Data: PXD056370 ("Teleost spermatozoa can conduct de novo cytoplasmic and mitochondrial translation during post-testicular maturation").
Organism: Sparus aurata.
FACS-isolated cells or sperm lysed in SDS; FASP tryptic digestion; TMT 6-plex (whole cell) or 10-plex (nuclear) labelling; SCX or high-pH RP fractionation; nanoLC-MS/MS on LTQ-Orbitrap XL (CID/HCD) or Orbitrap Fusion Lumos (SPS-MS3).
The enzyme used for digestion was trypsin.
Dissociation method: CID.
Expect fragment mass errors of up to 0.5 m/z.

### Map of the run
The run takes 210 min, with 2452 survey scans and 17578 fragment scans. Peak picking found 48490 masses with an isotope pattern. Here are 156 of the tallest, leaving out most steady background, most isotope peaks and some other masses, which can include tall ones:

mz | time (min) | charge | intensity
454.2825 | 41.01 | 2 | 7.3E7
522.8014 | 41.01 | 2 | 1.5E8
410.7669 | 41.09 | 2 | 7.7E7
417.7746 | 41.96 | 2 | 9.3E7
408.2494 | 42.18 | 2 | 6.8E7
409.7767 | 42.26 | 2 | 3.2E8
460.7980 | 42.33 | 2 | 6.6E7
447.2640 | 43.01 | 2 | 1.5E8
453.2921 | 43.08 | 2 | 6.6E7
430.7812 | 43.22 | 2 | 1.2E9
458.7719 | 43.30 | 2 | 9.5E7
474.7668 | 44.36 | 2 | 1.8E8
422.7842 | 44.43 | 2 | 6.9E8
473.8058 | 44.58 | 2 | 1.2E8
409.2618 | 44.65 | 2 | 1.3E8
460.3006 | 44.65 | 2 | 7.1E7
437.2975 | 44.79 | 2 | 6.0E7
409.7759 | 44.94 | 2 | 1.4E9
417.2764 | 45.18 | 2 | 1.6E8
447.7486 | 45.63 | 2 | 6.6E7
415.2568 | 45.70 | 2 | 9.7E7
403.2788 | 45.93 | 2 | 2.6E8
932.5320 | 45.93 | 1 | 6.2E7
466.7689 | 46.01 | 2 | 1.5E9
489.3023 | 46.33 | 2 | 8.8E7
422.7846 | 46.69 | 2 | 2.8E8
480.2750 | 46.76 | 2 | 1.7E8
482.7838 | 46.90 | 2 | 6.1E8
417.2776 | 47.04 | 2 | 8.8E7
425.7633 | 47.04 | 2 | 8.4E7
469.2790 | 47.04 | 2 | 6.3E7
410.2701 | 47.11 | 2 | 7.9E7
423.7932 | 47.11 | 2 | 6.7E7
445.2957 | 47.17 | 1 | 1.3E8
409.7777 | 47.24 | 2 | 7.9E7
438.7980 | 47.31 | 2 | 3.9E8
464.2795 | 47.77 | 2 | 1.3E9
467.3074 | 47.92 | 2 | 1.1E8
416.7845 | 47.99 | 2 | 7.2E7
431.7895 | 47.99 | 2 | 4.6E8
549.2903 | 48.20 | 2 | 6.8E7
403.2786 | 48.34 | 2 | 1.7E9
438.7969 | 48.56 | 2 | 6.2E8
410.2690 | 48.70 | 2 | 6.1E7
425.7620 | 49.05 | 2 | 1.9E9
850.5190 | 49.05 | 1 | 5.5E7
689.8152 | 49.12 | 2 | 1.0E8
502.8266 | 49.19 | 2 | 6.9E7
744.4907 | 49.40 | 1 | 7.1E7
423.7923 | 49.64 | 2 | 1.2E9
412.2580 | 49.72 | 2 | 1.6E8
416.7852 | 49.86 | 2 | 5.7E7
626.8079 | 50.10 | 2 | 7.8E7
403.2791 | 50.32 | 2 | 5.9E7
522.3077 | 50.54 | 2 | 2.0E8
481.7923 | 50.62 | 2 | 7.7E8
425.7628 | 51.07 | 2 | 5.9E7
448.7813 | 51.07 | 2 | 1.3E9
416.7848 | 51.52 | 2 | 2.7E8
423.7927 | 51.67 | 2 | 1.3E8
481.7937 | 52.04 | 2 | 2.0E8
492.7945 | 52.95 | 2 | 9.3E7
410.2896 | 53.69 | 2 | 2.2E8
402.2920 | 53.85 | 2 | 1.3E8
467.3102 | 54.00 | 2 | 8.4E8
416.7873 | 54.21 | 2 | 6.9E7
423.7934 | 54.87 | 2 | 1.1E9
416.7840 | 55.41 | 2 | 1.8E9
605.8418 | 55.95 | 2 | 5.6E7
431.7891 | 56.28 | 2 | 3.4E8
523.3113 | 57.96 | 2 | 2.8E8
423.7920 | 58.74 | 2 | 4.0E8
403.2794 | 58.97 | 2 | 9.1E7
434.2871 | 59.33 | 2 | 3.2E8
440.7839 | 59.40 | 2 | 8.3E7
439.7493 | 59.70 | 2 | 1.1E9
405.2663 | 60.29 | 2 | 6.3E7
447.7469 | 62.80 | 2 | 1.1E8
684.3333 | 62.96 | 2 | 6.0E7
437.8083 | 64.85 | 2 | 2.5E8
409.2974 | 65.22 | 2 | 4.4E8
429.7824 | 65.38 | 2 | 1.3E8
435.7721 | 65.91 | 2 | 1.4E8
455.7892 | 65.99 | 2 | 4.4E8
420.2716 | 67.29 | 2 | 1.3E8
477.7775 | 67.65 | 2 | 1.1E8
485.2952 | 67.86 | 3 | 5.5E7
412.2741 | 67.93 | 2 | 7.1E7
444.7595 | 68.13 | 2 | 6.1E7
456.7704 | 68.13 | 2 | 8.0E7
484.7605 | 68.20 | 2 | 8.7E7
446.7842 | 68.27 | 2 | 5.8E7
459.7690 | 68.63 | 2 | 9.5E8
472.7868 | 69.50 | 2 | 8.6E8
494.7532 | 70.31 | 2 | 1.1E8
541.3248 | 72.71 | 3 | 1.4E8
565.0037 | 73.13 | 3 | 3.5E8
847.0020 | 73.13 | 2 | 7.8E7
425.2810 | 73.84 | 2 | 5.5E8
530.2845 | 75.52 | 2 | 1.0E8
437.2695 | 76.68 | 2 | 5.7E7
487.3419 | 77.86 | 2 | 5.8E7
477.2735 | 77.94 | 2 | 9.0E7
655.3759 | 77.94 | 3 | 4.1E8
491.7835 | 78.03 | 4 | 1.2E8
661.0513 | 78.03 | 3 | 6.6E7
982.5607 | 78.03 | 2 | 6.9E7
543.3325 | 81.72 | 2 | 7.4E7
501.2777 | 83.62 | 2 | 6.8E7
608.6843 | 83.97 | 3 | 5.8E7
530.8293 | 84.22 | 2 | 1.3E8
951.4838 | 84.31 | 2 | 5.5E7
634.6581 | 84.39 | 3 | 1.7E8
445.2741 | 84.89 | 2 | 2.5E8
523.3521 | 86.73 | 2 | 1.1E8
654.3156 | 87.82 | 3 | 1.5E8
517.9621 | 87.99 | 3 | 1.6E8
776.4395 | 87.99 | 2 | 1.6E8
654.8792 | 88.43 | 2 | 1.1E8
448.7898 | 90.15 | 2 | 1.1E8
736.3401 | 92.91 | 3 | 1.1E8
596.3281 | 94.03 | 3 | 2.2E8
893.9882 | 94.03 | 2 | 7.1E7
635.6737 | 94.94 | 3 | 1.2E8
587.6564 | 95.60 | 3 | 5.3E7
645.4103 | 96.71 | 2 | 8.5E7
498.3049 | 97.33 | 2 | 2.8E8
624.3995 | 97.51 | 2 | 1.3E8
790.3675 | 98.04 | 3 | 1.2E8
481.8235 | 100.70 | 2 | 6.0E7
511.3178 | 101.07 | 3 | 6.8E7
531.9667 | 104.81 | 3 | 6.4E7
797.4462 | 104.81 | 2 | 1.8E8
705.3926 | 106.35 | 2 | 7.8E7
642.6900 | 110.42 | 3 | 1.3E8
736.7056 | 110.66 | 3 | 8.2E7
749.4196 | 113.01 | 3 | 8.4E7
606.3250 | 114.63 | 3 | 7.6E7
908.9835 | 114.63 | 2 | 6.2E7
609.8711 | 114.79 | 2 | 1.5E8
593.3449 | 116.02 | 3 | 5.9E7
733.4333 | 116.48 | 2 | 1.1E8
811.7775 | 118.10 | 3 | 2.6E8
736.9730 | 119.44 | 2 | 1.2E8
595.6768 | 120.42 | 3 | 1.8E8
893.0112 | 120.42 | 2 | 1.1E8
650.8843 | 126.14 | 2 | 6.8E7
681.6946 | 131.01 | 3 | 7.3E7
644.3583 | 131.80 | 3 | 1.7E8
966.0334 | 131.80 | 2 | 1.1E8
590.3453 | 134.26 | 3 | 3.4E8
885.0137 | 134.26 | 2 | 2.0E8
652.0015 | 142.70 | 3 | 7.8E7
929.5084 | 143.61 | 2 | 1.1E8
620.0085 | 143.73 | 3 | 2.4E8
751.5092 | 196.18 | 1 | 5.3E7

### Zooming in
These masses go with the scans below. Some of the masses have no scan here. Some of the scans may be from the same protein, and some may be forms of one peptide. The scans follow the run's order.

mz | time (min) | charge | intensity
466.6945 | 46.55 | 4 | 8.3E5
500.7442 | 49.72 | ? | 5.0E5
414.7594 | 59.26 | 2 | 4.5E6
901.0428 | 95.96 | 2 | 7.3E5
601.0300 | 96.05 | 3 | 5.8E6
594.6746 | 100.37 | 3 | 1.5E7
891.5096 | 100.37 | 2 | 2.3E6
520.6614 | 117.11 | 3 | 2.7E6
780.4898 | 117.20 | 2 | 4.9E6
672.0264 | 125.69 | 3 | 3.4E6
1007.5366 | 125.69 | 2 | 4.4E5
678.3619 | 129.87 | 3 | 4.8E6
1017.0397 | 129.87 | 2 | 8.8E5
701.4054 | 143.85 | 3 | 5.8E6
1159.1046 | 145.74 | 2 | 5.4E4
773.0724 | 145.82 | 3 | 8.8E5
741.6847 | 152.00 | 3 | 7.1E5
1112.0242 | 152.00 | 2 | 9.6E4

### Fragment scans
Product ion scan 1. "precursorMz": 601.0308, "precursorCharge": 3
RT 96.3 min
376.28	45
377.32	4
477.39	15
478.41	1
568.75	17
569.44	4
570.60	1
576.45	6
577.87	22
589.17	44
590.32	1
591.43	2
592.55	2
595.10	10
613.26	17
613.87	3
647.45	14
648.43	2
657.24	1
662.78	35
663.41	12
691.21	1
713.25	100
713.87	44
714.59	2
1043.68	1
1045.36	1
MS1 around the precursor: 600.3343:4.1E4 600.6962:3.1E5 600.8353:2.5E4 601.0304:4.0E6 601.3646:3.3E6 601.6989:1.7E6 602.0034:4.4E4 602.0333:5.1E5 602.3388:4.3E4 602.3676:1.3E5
Match: (+229.16)-GAPTTPLTSVAVTK(+229.16)
Estimated probability: 0.90
Also possible: -
Ions assigned: y1+ (376.28); y2+ (477.39); y3+ (576.45); y4+ (647.45); b10++ (577.87); b11++ (613.26); b12++ (662.78); b13++ (713.25); b10-H2O++ (568.75); p-H2O+++ (595.10); y1+ M+1 (377.32); y2+ M+1 (478.41); y4+ M+1 (648.43)

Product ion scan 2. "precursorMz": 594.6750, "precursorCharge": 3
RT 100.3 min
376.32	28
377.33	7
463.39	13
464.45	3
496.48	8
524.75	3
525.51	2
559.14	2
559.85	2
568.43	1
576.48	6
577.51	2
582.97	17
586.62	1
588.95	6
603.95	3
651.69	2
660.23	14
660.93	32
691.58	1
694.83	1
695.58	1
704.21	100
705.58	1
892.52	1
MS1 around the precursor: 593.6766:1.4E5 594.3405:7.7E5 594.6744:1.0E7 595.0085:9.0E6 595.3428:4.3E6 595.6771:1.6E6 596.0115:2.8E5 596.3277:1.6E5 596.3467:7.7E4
Match: (+229.16)-ATAAFSNVGSAISK(+229.16)
Estimated probability: 0.90
Also possible: -
Ions assigned: y1+ (376.32); y2+ (463.39); y3+ (576.48); b7+ (892.52); b8++ (496.48); b9++ (524.75); b11++ (603.95); b12++ (660.23); b13++ (704.21); p-H2O+++ (588.95); y1+ M+1 (377.33); y2+ M+1 (464.45); y3+ M+1 (577.51)

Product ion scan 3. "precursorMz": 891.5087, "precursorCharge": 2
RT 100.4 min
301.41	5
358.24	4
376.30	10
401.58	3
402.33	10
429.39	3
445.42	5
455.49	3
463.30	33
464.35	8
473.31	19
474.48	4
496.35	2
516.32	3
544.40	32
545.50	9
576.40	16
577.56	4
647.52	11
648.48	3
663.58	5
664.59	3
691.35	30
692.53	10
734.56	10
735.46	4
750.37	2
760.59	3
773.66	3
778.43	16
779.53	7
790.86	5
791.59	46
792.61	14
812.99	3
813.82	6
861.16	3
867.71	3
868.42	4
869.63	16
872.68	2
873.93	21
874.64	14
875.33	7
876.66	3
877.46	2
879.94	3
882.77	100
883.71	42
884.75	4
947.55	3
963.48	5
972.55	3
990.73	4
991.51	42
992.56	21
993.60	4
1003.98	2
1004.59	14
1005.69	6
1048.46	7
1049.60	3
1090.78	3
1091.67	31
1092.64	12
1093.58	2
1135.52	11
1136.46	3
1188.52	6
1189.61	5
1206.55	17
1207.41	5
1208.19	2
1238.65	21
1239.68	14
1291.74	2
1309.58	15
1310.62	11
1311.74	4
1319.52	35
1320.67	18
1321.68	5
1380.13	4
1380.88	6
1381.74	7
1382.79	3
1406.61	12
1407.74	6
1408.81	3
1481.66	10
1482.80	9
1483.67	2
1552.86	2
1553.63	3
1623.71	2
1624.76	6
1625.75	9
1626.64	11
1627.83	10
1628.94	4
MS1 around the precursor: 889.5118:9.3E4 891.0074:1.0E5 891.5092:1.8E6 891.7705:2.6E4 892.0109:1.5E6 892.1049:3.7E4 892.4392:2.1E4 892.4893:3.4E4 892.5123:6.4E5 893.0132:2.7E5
The same neutral mass as scan 2, at another charge and at about the same time. Recurring here: that scan's y1+, y2+ and y3+.
Match: (+229.16)-ATAAFSNVGSAISK(+229.16)
Estimated probability: 0.99
Also possible: -
Ions assigned: y1+ (376.30); y2+ (463.30); y3+ (576.40); y4+ (647.52); y5+ (734.56); y6+ (791.59); y8+ (1004.59); y9+ (1091.67); y10+ (1238.65); y12+ (1380.88); b2+ (402.33); b3+ (473.31); b4+ (544.40); b5+ (691.35); b6+ (778.43); b8+ (991.51); b9+ (1048.46); b10+ (1135.52); b11+ (1206.55); b12+ (1319.52); b13+ (1406.61); y1-H2O+ (358.24); b11-H2O+ (1188.52); a4+ (516.32); a6+ (750.37); p-H2O++ (882.77); y2+ M+1 (464.35); b3+ M+1 (474.48); b4+ M+1 (545.50); y3+ M+1 (577.56); y4+ M+1 (648.48); b5+ M+1 (692.53); y5+ M+1 (735.46); b6+ M+1 (779.53); y6+ M+1 (792.61); b8+ M+1 (992.56); y8+ M+1 (1005.69); b9+ M+1 (1049.60); y9+ M+1 (1092.64); b10+ M+1 (1136.46); b11+ M+1 (1207.41); y10+ M+1 (1239.68); b12+ M+1 (1320.67); b13+ M+1 (1407.74)

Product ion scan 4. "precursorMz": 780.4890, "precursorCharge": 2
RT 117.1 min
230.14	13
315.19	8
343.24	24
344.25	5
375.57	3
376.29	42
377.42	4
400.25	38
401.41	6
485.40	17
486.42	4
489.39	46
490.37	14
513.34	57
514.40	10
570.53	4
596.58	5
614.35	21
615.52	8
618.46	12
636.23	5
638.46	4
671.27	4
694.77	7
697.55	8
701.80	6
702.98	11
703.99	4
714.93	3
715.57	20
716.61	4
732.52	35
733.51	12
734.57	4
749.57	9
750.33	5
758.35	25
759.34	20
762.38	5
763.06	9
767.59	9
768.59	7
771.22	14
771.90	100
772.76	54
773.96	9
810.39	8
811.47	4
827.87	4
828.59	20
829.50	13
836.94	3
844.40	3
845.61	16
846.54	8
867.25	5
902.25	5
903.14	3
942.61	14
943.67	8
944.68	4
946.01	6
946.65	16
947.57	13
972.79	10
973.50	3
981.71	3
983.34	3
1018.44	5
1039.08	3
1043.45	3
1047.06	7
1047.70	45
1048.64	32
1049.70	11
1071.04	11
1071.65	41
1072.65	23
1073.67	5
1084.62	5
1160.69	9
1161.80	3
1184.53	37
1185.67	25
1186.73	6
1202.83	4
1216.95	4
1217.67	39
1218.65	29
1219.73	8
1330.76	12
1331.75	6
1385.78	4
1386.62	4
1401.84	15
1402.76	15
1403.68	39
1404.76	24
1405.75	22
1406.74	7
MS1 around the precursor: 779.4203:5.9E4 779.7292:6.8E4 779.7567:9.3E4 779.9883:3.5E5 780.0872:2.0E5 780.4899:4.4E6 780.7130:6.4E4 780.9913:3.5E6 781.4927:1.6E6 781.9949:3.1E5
Match: (+229.16)-LGITTLNELK(+229.16)
Estimated probability: 0.99
Also possible: -
Ions assigned: y1+ (376.29); y2+ (489.39); y3+ (618.46); y4+ (732.52); y5+ (845.61); y6+ (946.65); y7+ (1047.70); y8+ (1160.69); y9+ (1217.67); b1+ (343.24); b2+ (400.25); b3+ (513.34); b4+ (614.35); b5+ (715.57); b6+ (828.59); b7+ (942.61); b8+ (1071.65); b5-H2O+ (697.55); a1+ (315.19); a3+ (485.40); p-H2O++ (771.90); y1+ M+1 (377.42); b2+ M+1 (401.41); y2+ M+1 (490.37); b3+ M+1 (514.40); b4+ M+1 (615.52); b5+ M+1 (716.61); y4+ M+1 (733.51); b6+ M+1 (829.50); y5+ M+1 (846.54); b7+ M+1 (943.67); y7+ M+1 (1048.64); b8+ M+1 (1072.65); y8+ M+1 (1161.80); y9+ M+1 (1218.65)

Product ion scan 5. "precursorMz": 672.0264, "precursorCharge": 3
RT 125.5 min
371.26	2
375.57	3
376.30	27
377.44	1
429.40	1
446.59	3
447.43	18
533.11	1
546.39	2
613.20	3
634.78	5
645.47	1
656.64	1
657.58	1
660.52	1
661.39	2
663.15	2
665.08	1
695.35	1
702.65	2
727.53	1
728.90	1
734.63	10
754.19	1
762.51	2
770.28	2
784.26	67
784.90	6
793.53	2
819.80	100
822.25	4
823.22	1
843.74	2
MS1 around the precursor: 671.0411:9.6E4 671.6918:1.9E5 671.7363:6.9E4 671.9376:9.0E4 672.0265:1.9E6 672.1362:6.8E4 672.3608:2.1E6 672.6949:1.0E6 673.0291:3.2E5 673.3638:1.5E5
Match: (+229.16)-FASC(+57.02)PDTFIAEVAK(+229.16)
Estimated probability: 0.90
Also possible: -
Ions assigned: y1+ (376.30); y2+ (447.43); y3+ (546.39); b9++ (634.78); b11++ (734.63); b10-H2O++ (661.39); y12++ or b12++ (784.26); y13++ or b13++ (819.80); y1+ M+1 (377.44)

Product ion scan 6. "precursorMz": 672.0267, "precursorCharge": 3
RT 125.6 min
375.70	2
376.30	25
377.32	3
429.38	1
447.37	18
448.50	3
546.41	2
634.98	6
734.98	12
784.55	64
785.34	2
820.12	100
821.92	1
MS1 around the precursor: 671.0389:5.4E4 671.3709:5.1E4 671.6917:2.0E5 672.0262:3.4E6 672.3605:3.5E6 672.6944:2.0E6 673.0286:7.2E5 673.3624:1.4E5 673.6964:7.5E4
The same precursor as scan 5 and at about the same time. The peaks in common include scan 5's b9++, b11++, y1+, y2+ and y3+.
Match: (+229.16)-FASC(+57.02)PDTFIAEVAK(+229.16)
Estimated probability: 0.90
Also possible: -
Ions assigned: y1+ (376.30); y2+ (447.37); y3+ (546.41); b1+ (377.32); b9++ (634.98); b11++ (734.98); b13++ (820.12); y2+ M+1 (448.50)

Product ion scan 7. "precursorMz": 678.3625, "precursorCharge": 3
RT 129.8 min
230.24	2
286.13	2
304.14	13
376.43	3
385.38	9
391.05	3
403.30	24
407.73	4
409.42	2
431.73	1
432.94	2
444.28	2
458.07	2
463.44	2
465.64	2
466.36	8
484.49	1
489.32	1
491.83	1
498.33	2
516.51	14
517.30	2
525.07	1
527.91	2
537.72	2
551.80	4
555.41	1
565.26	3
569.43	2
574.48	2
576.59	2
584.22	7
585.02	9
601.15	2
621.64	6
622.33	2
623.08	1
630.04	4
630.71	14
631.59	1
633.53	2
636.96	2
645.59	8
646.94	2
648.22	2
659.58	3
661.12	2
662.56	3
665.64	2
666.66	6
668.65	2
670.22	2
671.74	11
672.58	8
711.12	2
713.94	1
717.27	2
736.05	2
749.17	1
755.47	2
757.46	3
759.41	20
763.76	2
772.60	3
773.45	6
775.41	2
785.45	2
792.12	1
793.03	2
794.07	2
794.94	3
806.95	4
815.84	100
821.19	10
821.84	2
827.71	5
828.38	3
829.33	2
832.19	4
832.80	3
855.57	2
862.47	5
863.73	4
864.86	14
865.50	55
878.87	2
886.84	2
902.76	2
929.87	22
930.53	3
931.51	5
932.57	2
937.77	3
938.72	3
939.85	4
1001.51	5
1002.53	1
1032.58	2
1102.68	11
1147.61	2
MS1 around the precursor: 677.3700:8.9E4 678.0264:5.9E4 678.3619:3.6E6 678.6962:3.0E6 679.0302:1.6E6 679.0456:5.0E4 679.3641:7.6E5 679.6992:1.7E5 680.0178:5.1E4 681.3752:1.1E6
Match: (+229.16)-IMEATGVTDIQEIVER
Estimated probability: 0.99
Also possible: -
Ions assigned: y2+ (304.14); y3+ (403.30); y4+ (516.51); y5+ (645.59); y6+ (773.45); y8+ (1001.51); y9+ (1102.68); y9++ (551.80); y11++ (630.04); b5+ (775.41); b7+ (931.51); b7++ (466.36); b10++ (630.71); b12++ (759.41); b13++ (815.84); b14++ (865.50); b15++ (929.87); y3-H2O+ (385.38); b5-H2O+ (757.46); b7+ M+1 (932.57); y8+ M+1 (1002.53)

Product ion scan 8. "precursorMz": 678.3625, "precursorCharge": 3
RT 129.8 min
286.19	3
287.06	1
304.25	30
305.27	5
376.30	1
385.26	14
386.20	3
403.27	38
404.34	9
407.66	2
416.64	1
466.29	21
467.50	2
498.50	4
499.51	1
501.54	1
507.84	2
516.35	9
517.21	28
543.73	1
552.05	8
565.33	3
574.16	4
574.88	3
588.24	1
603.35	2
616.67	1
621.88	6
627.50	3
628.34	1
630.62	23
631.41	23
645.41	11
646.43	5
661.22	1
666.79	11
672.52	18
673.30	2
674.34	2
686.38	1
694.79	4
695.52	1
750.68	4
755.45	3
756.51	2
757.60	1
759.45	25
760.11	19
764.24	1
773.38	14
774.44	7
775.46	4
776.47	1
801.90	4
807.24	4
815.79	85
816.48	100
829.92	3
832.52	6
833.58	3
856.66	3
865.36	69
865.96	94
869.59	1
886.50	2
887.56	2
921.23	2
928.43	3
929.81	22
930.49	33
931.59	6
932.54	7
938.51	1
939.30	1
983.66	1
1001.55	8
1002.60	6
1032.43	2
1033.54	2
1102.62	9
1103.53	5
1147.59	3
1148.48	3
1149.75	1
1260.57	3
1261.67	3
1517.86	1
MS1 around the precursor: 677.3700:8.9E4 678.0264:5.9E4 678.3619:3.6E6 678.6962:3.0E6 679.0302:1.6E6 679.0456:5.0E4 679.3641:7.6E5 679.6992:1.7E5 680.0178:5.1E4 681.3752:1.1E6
The same precursor as scan 7 and at about the same time. Recurring here: scan 7's y2+, y3+, y4+, y5+, y6+, y8+, y9+ and y9++.
Match: (+229.16)-IMEATGVTDIQEIVER
Estimated probability: 0.99
Also possible: -
Ions assigned: y2+ (304.25); y3+ (403.27); y4+ (516.35); y5+ (645.41); y6+ (773.38); y7+ (886.50); y8+ (1001.55); y9+ (1102.62); y9++ (552.05); b3+ (603.35); b5+ (775.46); b6+ (832.52); b7+ (931.59); b7++ (466.29); b8++ (517.21); b9+ (1147.59); b10+ (1260.57); b12+ (1517.86); b12++ (759.45); b13++ (815.79); b14++ (865.96); b15++ (929.81); y2-H2O+ (286.19); y3-H2O+ (385.26); y6-H2O+ (755.45); b8-H2O++ (507.84); b9-H2O++ (565.33); b14-H2O++ (856.66); p-H2O+++ (672.52); y3+ M+1 (404.34); y6-H2O+ M+1 (756.51); y6+ M+1 (774.44); b5+ M+1 (776.47); b6+ M+1 (833.58); y8+ M+1 (1002.60); y9+ M+1 (1103.53); b10+ M+1 (1261.67)

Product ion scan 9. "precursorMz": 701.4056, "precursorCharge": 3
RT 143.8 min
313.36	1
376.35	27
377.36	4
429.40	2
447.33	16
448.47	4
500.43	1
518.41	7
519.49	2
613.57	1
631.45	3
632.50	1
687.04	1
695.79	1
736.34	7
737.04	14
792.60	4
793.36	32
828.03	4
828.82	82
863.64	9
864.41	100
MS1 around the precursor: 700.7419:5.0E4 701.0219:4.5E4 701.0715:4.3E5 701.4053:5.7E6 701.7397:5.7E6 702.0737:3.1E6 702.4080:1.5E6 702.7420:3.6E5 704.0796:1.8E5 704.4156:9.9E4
Match: (+229.16)-VEDEVQTLTQVLAAK(+229.16)
Estimated probability: 0.90
Also possible: -
Ions assigned: y1+ (376.35); y2+ (447.33); y3+ (518.41); y4+ (631.45); b11++ (736.34); b12++ (793.36); b13++ (828.82); b14++ (864.41); y2-H2O+ (429.40); y1+ M+1 (377.36); y2+ M+1 (448.47); y3+ M+1 (519.49); y4+ M+1 (632.50)

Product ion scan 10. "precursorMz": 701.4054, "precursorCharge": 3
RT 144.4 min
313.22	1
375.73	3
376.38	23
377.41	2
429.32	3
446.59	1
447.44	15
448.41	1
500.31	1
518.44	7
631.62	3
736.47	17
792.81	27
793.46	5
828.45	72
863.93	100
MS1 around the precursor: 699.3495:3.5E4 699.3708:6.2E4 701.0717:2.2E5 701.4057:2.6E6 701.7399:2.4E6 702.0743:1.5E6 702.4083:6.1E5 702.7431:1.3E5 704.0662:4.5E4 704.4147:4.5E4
The same precursor as scan 9. Recurring here: scan 9's b11++, b13++, b14++, y1+, y2+, y3+ and y4+.
Match: (+229.16)-VEDEVQTLTQVLAAK(+229.16)
Estimated probability: 0.90
Also possible: -
Ions assigned: y1+ (376.38); y2+ (447.44); y3+ (518.44); y4+ (631.62); b11++ (736.47); b12++ (792.81); b13++ (828.45); b14++ (863.93); y2-H2O+ (429.32); y1+ M+1 (377.41); y2+ M+1 (448.41)

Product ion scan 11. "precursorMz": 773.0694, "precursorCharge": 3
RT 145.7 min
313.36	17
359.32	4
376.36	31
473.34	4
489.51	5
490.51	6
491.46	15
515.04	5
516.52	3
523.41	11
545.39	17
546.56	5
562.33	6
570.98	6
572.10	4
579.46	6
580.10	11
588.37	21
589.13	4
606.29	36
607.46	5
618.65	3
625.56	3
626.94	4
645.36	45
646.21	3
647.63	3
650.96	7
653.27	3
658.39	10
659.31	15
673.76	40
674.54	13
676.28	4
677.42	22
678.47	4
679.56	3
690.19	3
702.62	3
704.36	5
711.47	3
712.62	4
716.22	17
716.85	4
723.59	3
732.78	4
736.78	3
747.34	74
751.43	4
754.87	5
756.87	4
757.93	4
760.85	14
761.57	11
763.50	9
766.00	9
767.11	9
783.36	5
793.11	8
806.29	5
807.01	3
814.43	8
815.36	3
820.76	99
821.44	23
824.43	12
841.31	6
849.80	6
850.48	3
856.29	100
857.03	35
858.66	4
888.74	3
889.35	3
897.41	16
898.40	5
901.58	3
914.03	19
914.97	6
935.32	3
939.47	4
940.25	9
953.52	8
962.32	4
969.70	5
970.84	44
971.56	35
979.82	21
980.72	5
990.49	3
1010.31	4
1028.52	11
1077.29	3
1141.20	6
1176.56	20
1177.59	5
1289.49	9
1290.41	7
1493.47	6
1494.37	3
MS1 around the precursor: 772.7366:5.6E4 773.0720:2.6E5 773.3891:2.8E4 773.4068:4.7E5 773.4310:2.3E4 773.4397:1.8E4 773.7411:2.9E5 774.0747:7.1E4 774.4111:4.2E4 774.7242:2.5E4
Match: (+229.16)-FIADQDASVIGFFADDK(+229.16)
Estimated probability: 0.99
Also possible: -
Ions assigned: y1+ (376.36); y2+ (491.46); y3+ (606.29); y4+ (677.42); y5+ (824.43); y6+ (971.56); y7+ (1028.52); y16++ (970.84); b2+ (490.51); b7+ (990.49); b9+ (1176.56); b10++ (645.36); b11++ (673.76); b12++ (747.34); b14++ (856.29); b15++ (914.03); y1-NH3+ (359.32); y3-H2O+ (588.37); y6-H2O+ (953.52); b4-H2O+ (658.39); b6-H2O+ (901.58); b9-H2O++ (580.10); p-H2O+++ (767.11); y3+ M+1 (607.46); y4+ M+1 (678.47); b9+ M+1 (1177.59)

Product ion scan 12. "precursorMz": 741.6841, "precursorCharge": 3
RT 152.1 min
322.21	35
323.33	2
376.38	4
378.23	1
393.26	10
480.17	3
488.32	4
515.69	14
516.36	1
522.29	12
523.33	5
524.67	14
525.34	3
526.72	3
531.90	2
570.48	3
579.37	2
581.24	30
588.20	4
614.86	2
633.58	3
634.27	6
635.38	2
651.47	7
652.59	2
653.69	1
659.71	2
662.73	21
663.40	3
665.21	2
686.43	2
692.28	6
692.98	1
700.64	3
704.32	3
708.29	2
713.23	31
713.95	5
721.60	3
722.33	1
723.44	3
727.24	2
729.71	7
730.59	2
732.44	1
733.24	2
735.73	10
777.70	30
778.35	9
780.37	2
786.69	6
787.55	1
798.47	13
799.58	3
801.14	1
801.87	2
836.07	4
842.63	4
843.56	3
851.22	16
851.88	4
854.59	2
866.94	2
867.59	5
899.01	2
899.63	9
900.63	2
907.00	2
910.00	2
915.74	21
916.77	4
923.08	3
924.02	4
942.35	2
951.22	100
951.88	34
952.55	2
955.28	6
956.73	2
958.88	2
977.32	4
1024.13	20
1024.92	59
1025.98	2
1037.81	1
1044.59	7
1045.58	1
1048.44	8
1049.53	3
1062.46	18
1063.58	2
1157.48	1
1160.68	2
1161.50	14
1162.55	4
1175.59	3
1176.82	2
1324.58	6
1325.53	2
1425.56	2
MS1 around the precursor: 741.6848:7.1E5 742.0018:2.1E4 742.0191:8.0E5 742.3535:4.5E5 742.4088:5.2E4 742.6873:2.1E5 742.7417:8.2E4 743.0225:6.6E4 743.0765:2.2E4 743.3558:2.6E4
Match: (+229.16)-MAGEEETAIYTFEEAFR
Estimated probability: 0.99
Also possible: -
Ions assigned: y2+ (322.21); y3+ (393.26); y4+ (522.29); y5+ (651.47); y6+ (798.47); y7+ (899.63); y8+ (1062.46); y9+ (1175.59); b7+ (977.32); b8+ (1048.44); b8++ (524.67); b9+ (1161.50); b9++ (581.24); b10+ (1324.58); b10++ (662.73); b11++ (713.23); b13++ (851.22); b14++ (915.74); b15++ (951.22); b16++ (1024.92); y5-NH3+ (634.27); y6-H2O+ (780.37); b8-H2O++ (515.69); b12-H2O++ or b12-NH3++ (778.35); p-H2O+++ (735.73); y4+ M+1 (523.33); y5-NH3+ M+1 (635.38); y5+ M+1 (652.59); y6+ M+1 (799.58); y7+ M+1 (900.63); b8+ M+1 (1049.53); y8+ M+1 (1063.58); b9+ M+1 (1162.55); b10+ M+1 (1325.53)

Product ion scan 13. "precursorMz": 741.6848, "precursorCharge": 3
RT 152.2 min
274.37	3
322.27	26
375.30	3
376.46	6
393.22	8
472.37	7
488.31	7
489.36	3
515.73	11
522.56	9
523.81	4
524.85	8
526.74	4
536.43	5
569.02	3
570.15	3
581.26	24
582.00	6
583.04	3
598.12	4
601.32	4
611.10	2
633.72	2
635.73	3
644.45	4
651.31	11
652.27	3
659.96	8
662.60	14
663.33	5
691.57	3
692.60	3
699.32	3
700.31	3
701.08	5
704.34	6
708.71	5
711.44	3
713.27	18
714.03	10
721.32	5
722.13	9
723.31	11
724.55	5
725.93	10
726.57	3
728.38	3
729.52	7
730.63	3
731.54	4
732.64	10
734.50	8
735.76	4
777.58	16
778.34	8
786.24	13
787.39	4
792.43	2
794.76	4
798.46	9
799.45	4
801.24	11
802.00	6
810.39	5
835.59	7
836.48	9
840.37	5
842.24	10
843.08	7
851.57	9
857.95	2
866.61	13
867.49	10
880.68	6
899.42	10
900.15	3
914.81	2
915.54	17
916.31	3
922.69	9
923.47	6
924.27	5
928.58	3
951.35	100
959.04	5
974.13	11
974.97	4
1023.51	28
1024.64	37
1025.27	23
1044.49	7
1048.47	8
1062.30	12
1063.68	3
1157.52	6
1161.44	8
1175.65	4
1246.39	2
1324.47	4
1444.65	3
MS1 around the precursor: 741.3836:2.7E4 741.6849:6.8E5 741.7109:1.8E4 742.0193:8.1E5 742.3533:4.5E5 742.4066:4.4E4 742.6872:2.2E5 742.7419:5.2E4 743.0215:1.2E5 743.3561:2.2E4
Same precursor as scan 12 and at about the same time. Shared peaks include scan 12's b16++, y2+, y3+, y5+, y6+, y7+, y8+ and y9+.
Match: (+229.16)-MAGEEETAIYTFEEAFR
Estimated probability: 0.99
Also possible: -
Ions assigned: y2+ (322.27); y3+ (393.22); y5+ (651.31); y6+ (798.46); y7+ (899.42); y8+ (1062.30); y9+ (1175.65); b8+ (1048.47); b8++ (524.85); b9+ (1161.44); b9++ (581.26); b11++ (713.27); b13++ (851.57); b15++ (951.35); b16++ (1024.64); b8-H2O++ (515.73); y5+ M+1 (652.27); y6+ M+1 (799.45)

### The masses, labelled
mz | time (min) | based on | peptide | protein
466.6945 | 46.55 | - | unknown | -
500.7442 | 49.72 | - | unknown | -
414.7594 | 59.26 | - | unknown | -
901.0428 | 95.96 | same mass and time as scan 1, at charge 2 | (+229.16)-GAPTTPLTSVAVTK(+229.16) | ALDH7A1
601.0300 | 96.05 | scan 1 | (+229.16)-GAPTTPLTSVAVTK(+229.16) | ALDH7A1
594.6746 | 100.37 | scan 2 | (+229.16)-ATAAFSNVGSAISK(+229.16) | tpd52
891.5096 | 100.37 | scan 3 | (+229.16)-ATAAFSNVGSAISK(+229.16) | tpd52
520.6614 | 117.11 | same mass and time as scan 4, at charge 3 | (+229.16)-LGITTLNELK(+229.16) | tpd52
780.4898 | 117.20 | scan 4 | (+229.16)-LGITTLNELK(+229.16) | tpd52
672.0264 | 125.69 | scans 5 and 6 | (+229.16)-FASC(+57.02)PDTFIAEVAK(+229.16) | CFAP206
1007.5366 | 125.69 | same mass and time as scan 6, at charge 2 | (+229.16)-FASC(+57.02)PDTFIAEVAK(+229.16) | CFAP206
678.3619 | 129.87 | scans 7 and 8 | (+229.16)-IMEATGVTDIQEIVER | odad3
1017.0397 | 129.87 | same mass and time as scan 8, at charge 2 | (+229.16)-IMEATGVTDIQEIVER | odad3
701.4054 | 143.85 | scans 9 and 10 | (+229.16)-VEDEVQTLTQVLAAK(+229.16) | tpd52
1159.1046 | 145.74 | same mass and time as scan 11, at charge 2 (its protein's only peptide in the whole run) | (+229.16)-FIADQDASVIGFFADDK(+229.16) | PDIA3 (rests on one peptide)
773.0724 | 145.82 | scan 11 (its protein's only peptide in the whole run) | (+229.16)-FIADQDASVIGFFADDK(+229.16) | PDIA3 (rests on one peptide)
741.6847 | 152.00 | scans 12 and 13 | (+229.16)-MAGEEETAIYTFEEAFR | odad3
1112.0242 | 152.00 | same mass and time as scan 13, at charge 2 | (+229.16)-MAGEEETAIYTFEEAFR | odad3

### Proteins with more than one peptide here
- Scans 2, 3, 4, 9 and 10: 3 peptides of Tumor protein D52 (tpd52, A0A671U4S1). These scans cover residues 86-100, 111-120 and 150-163 of its 240 residues.
- Scans 7, 8, 12 and 13: 2 peptides of Outer dynein arm docking complex subunit 3 (odad3, A0A671XJX7). These scans cover residues 284-300 and 302-317 of its 538 residues.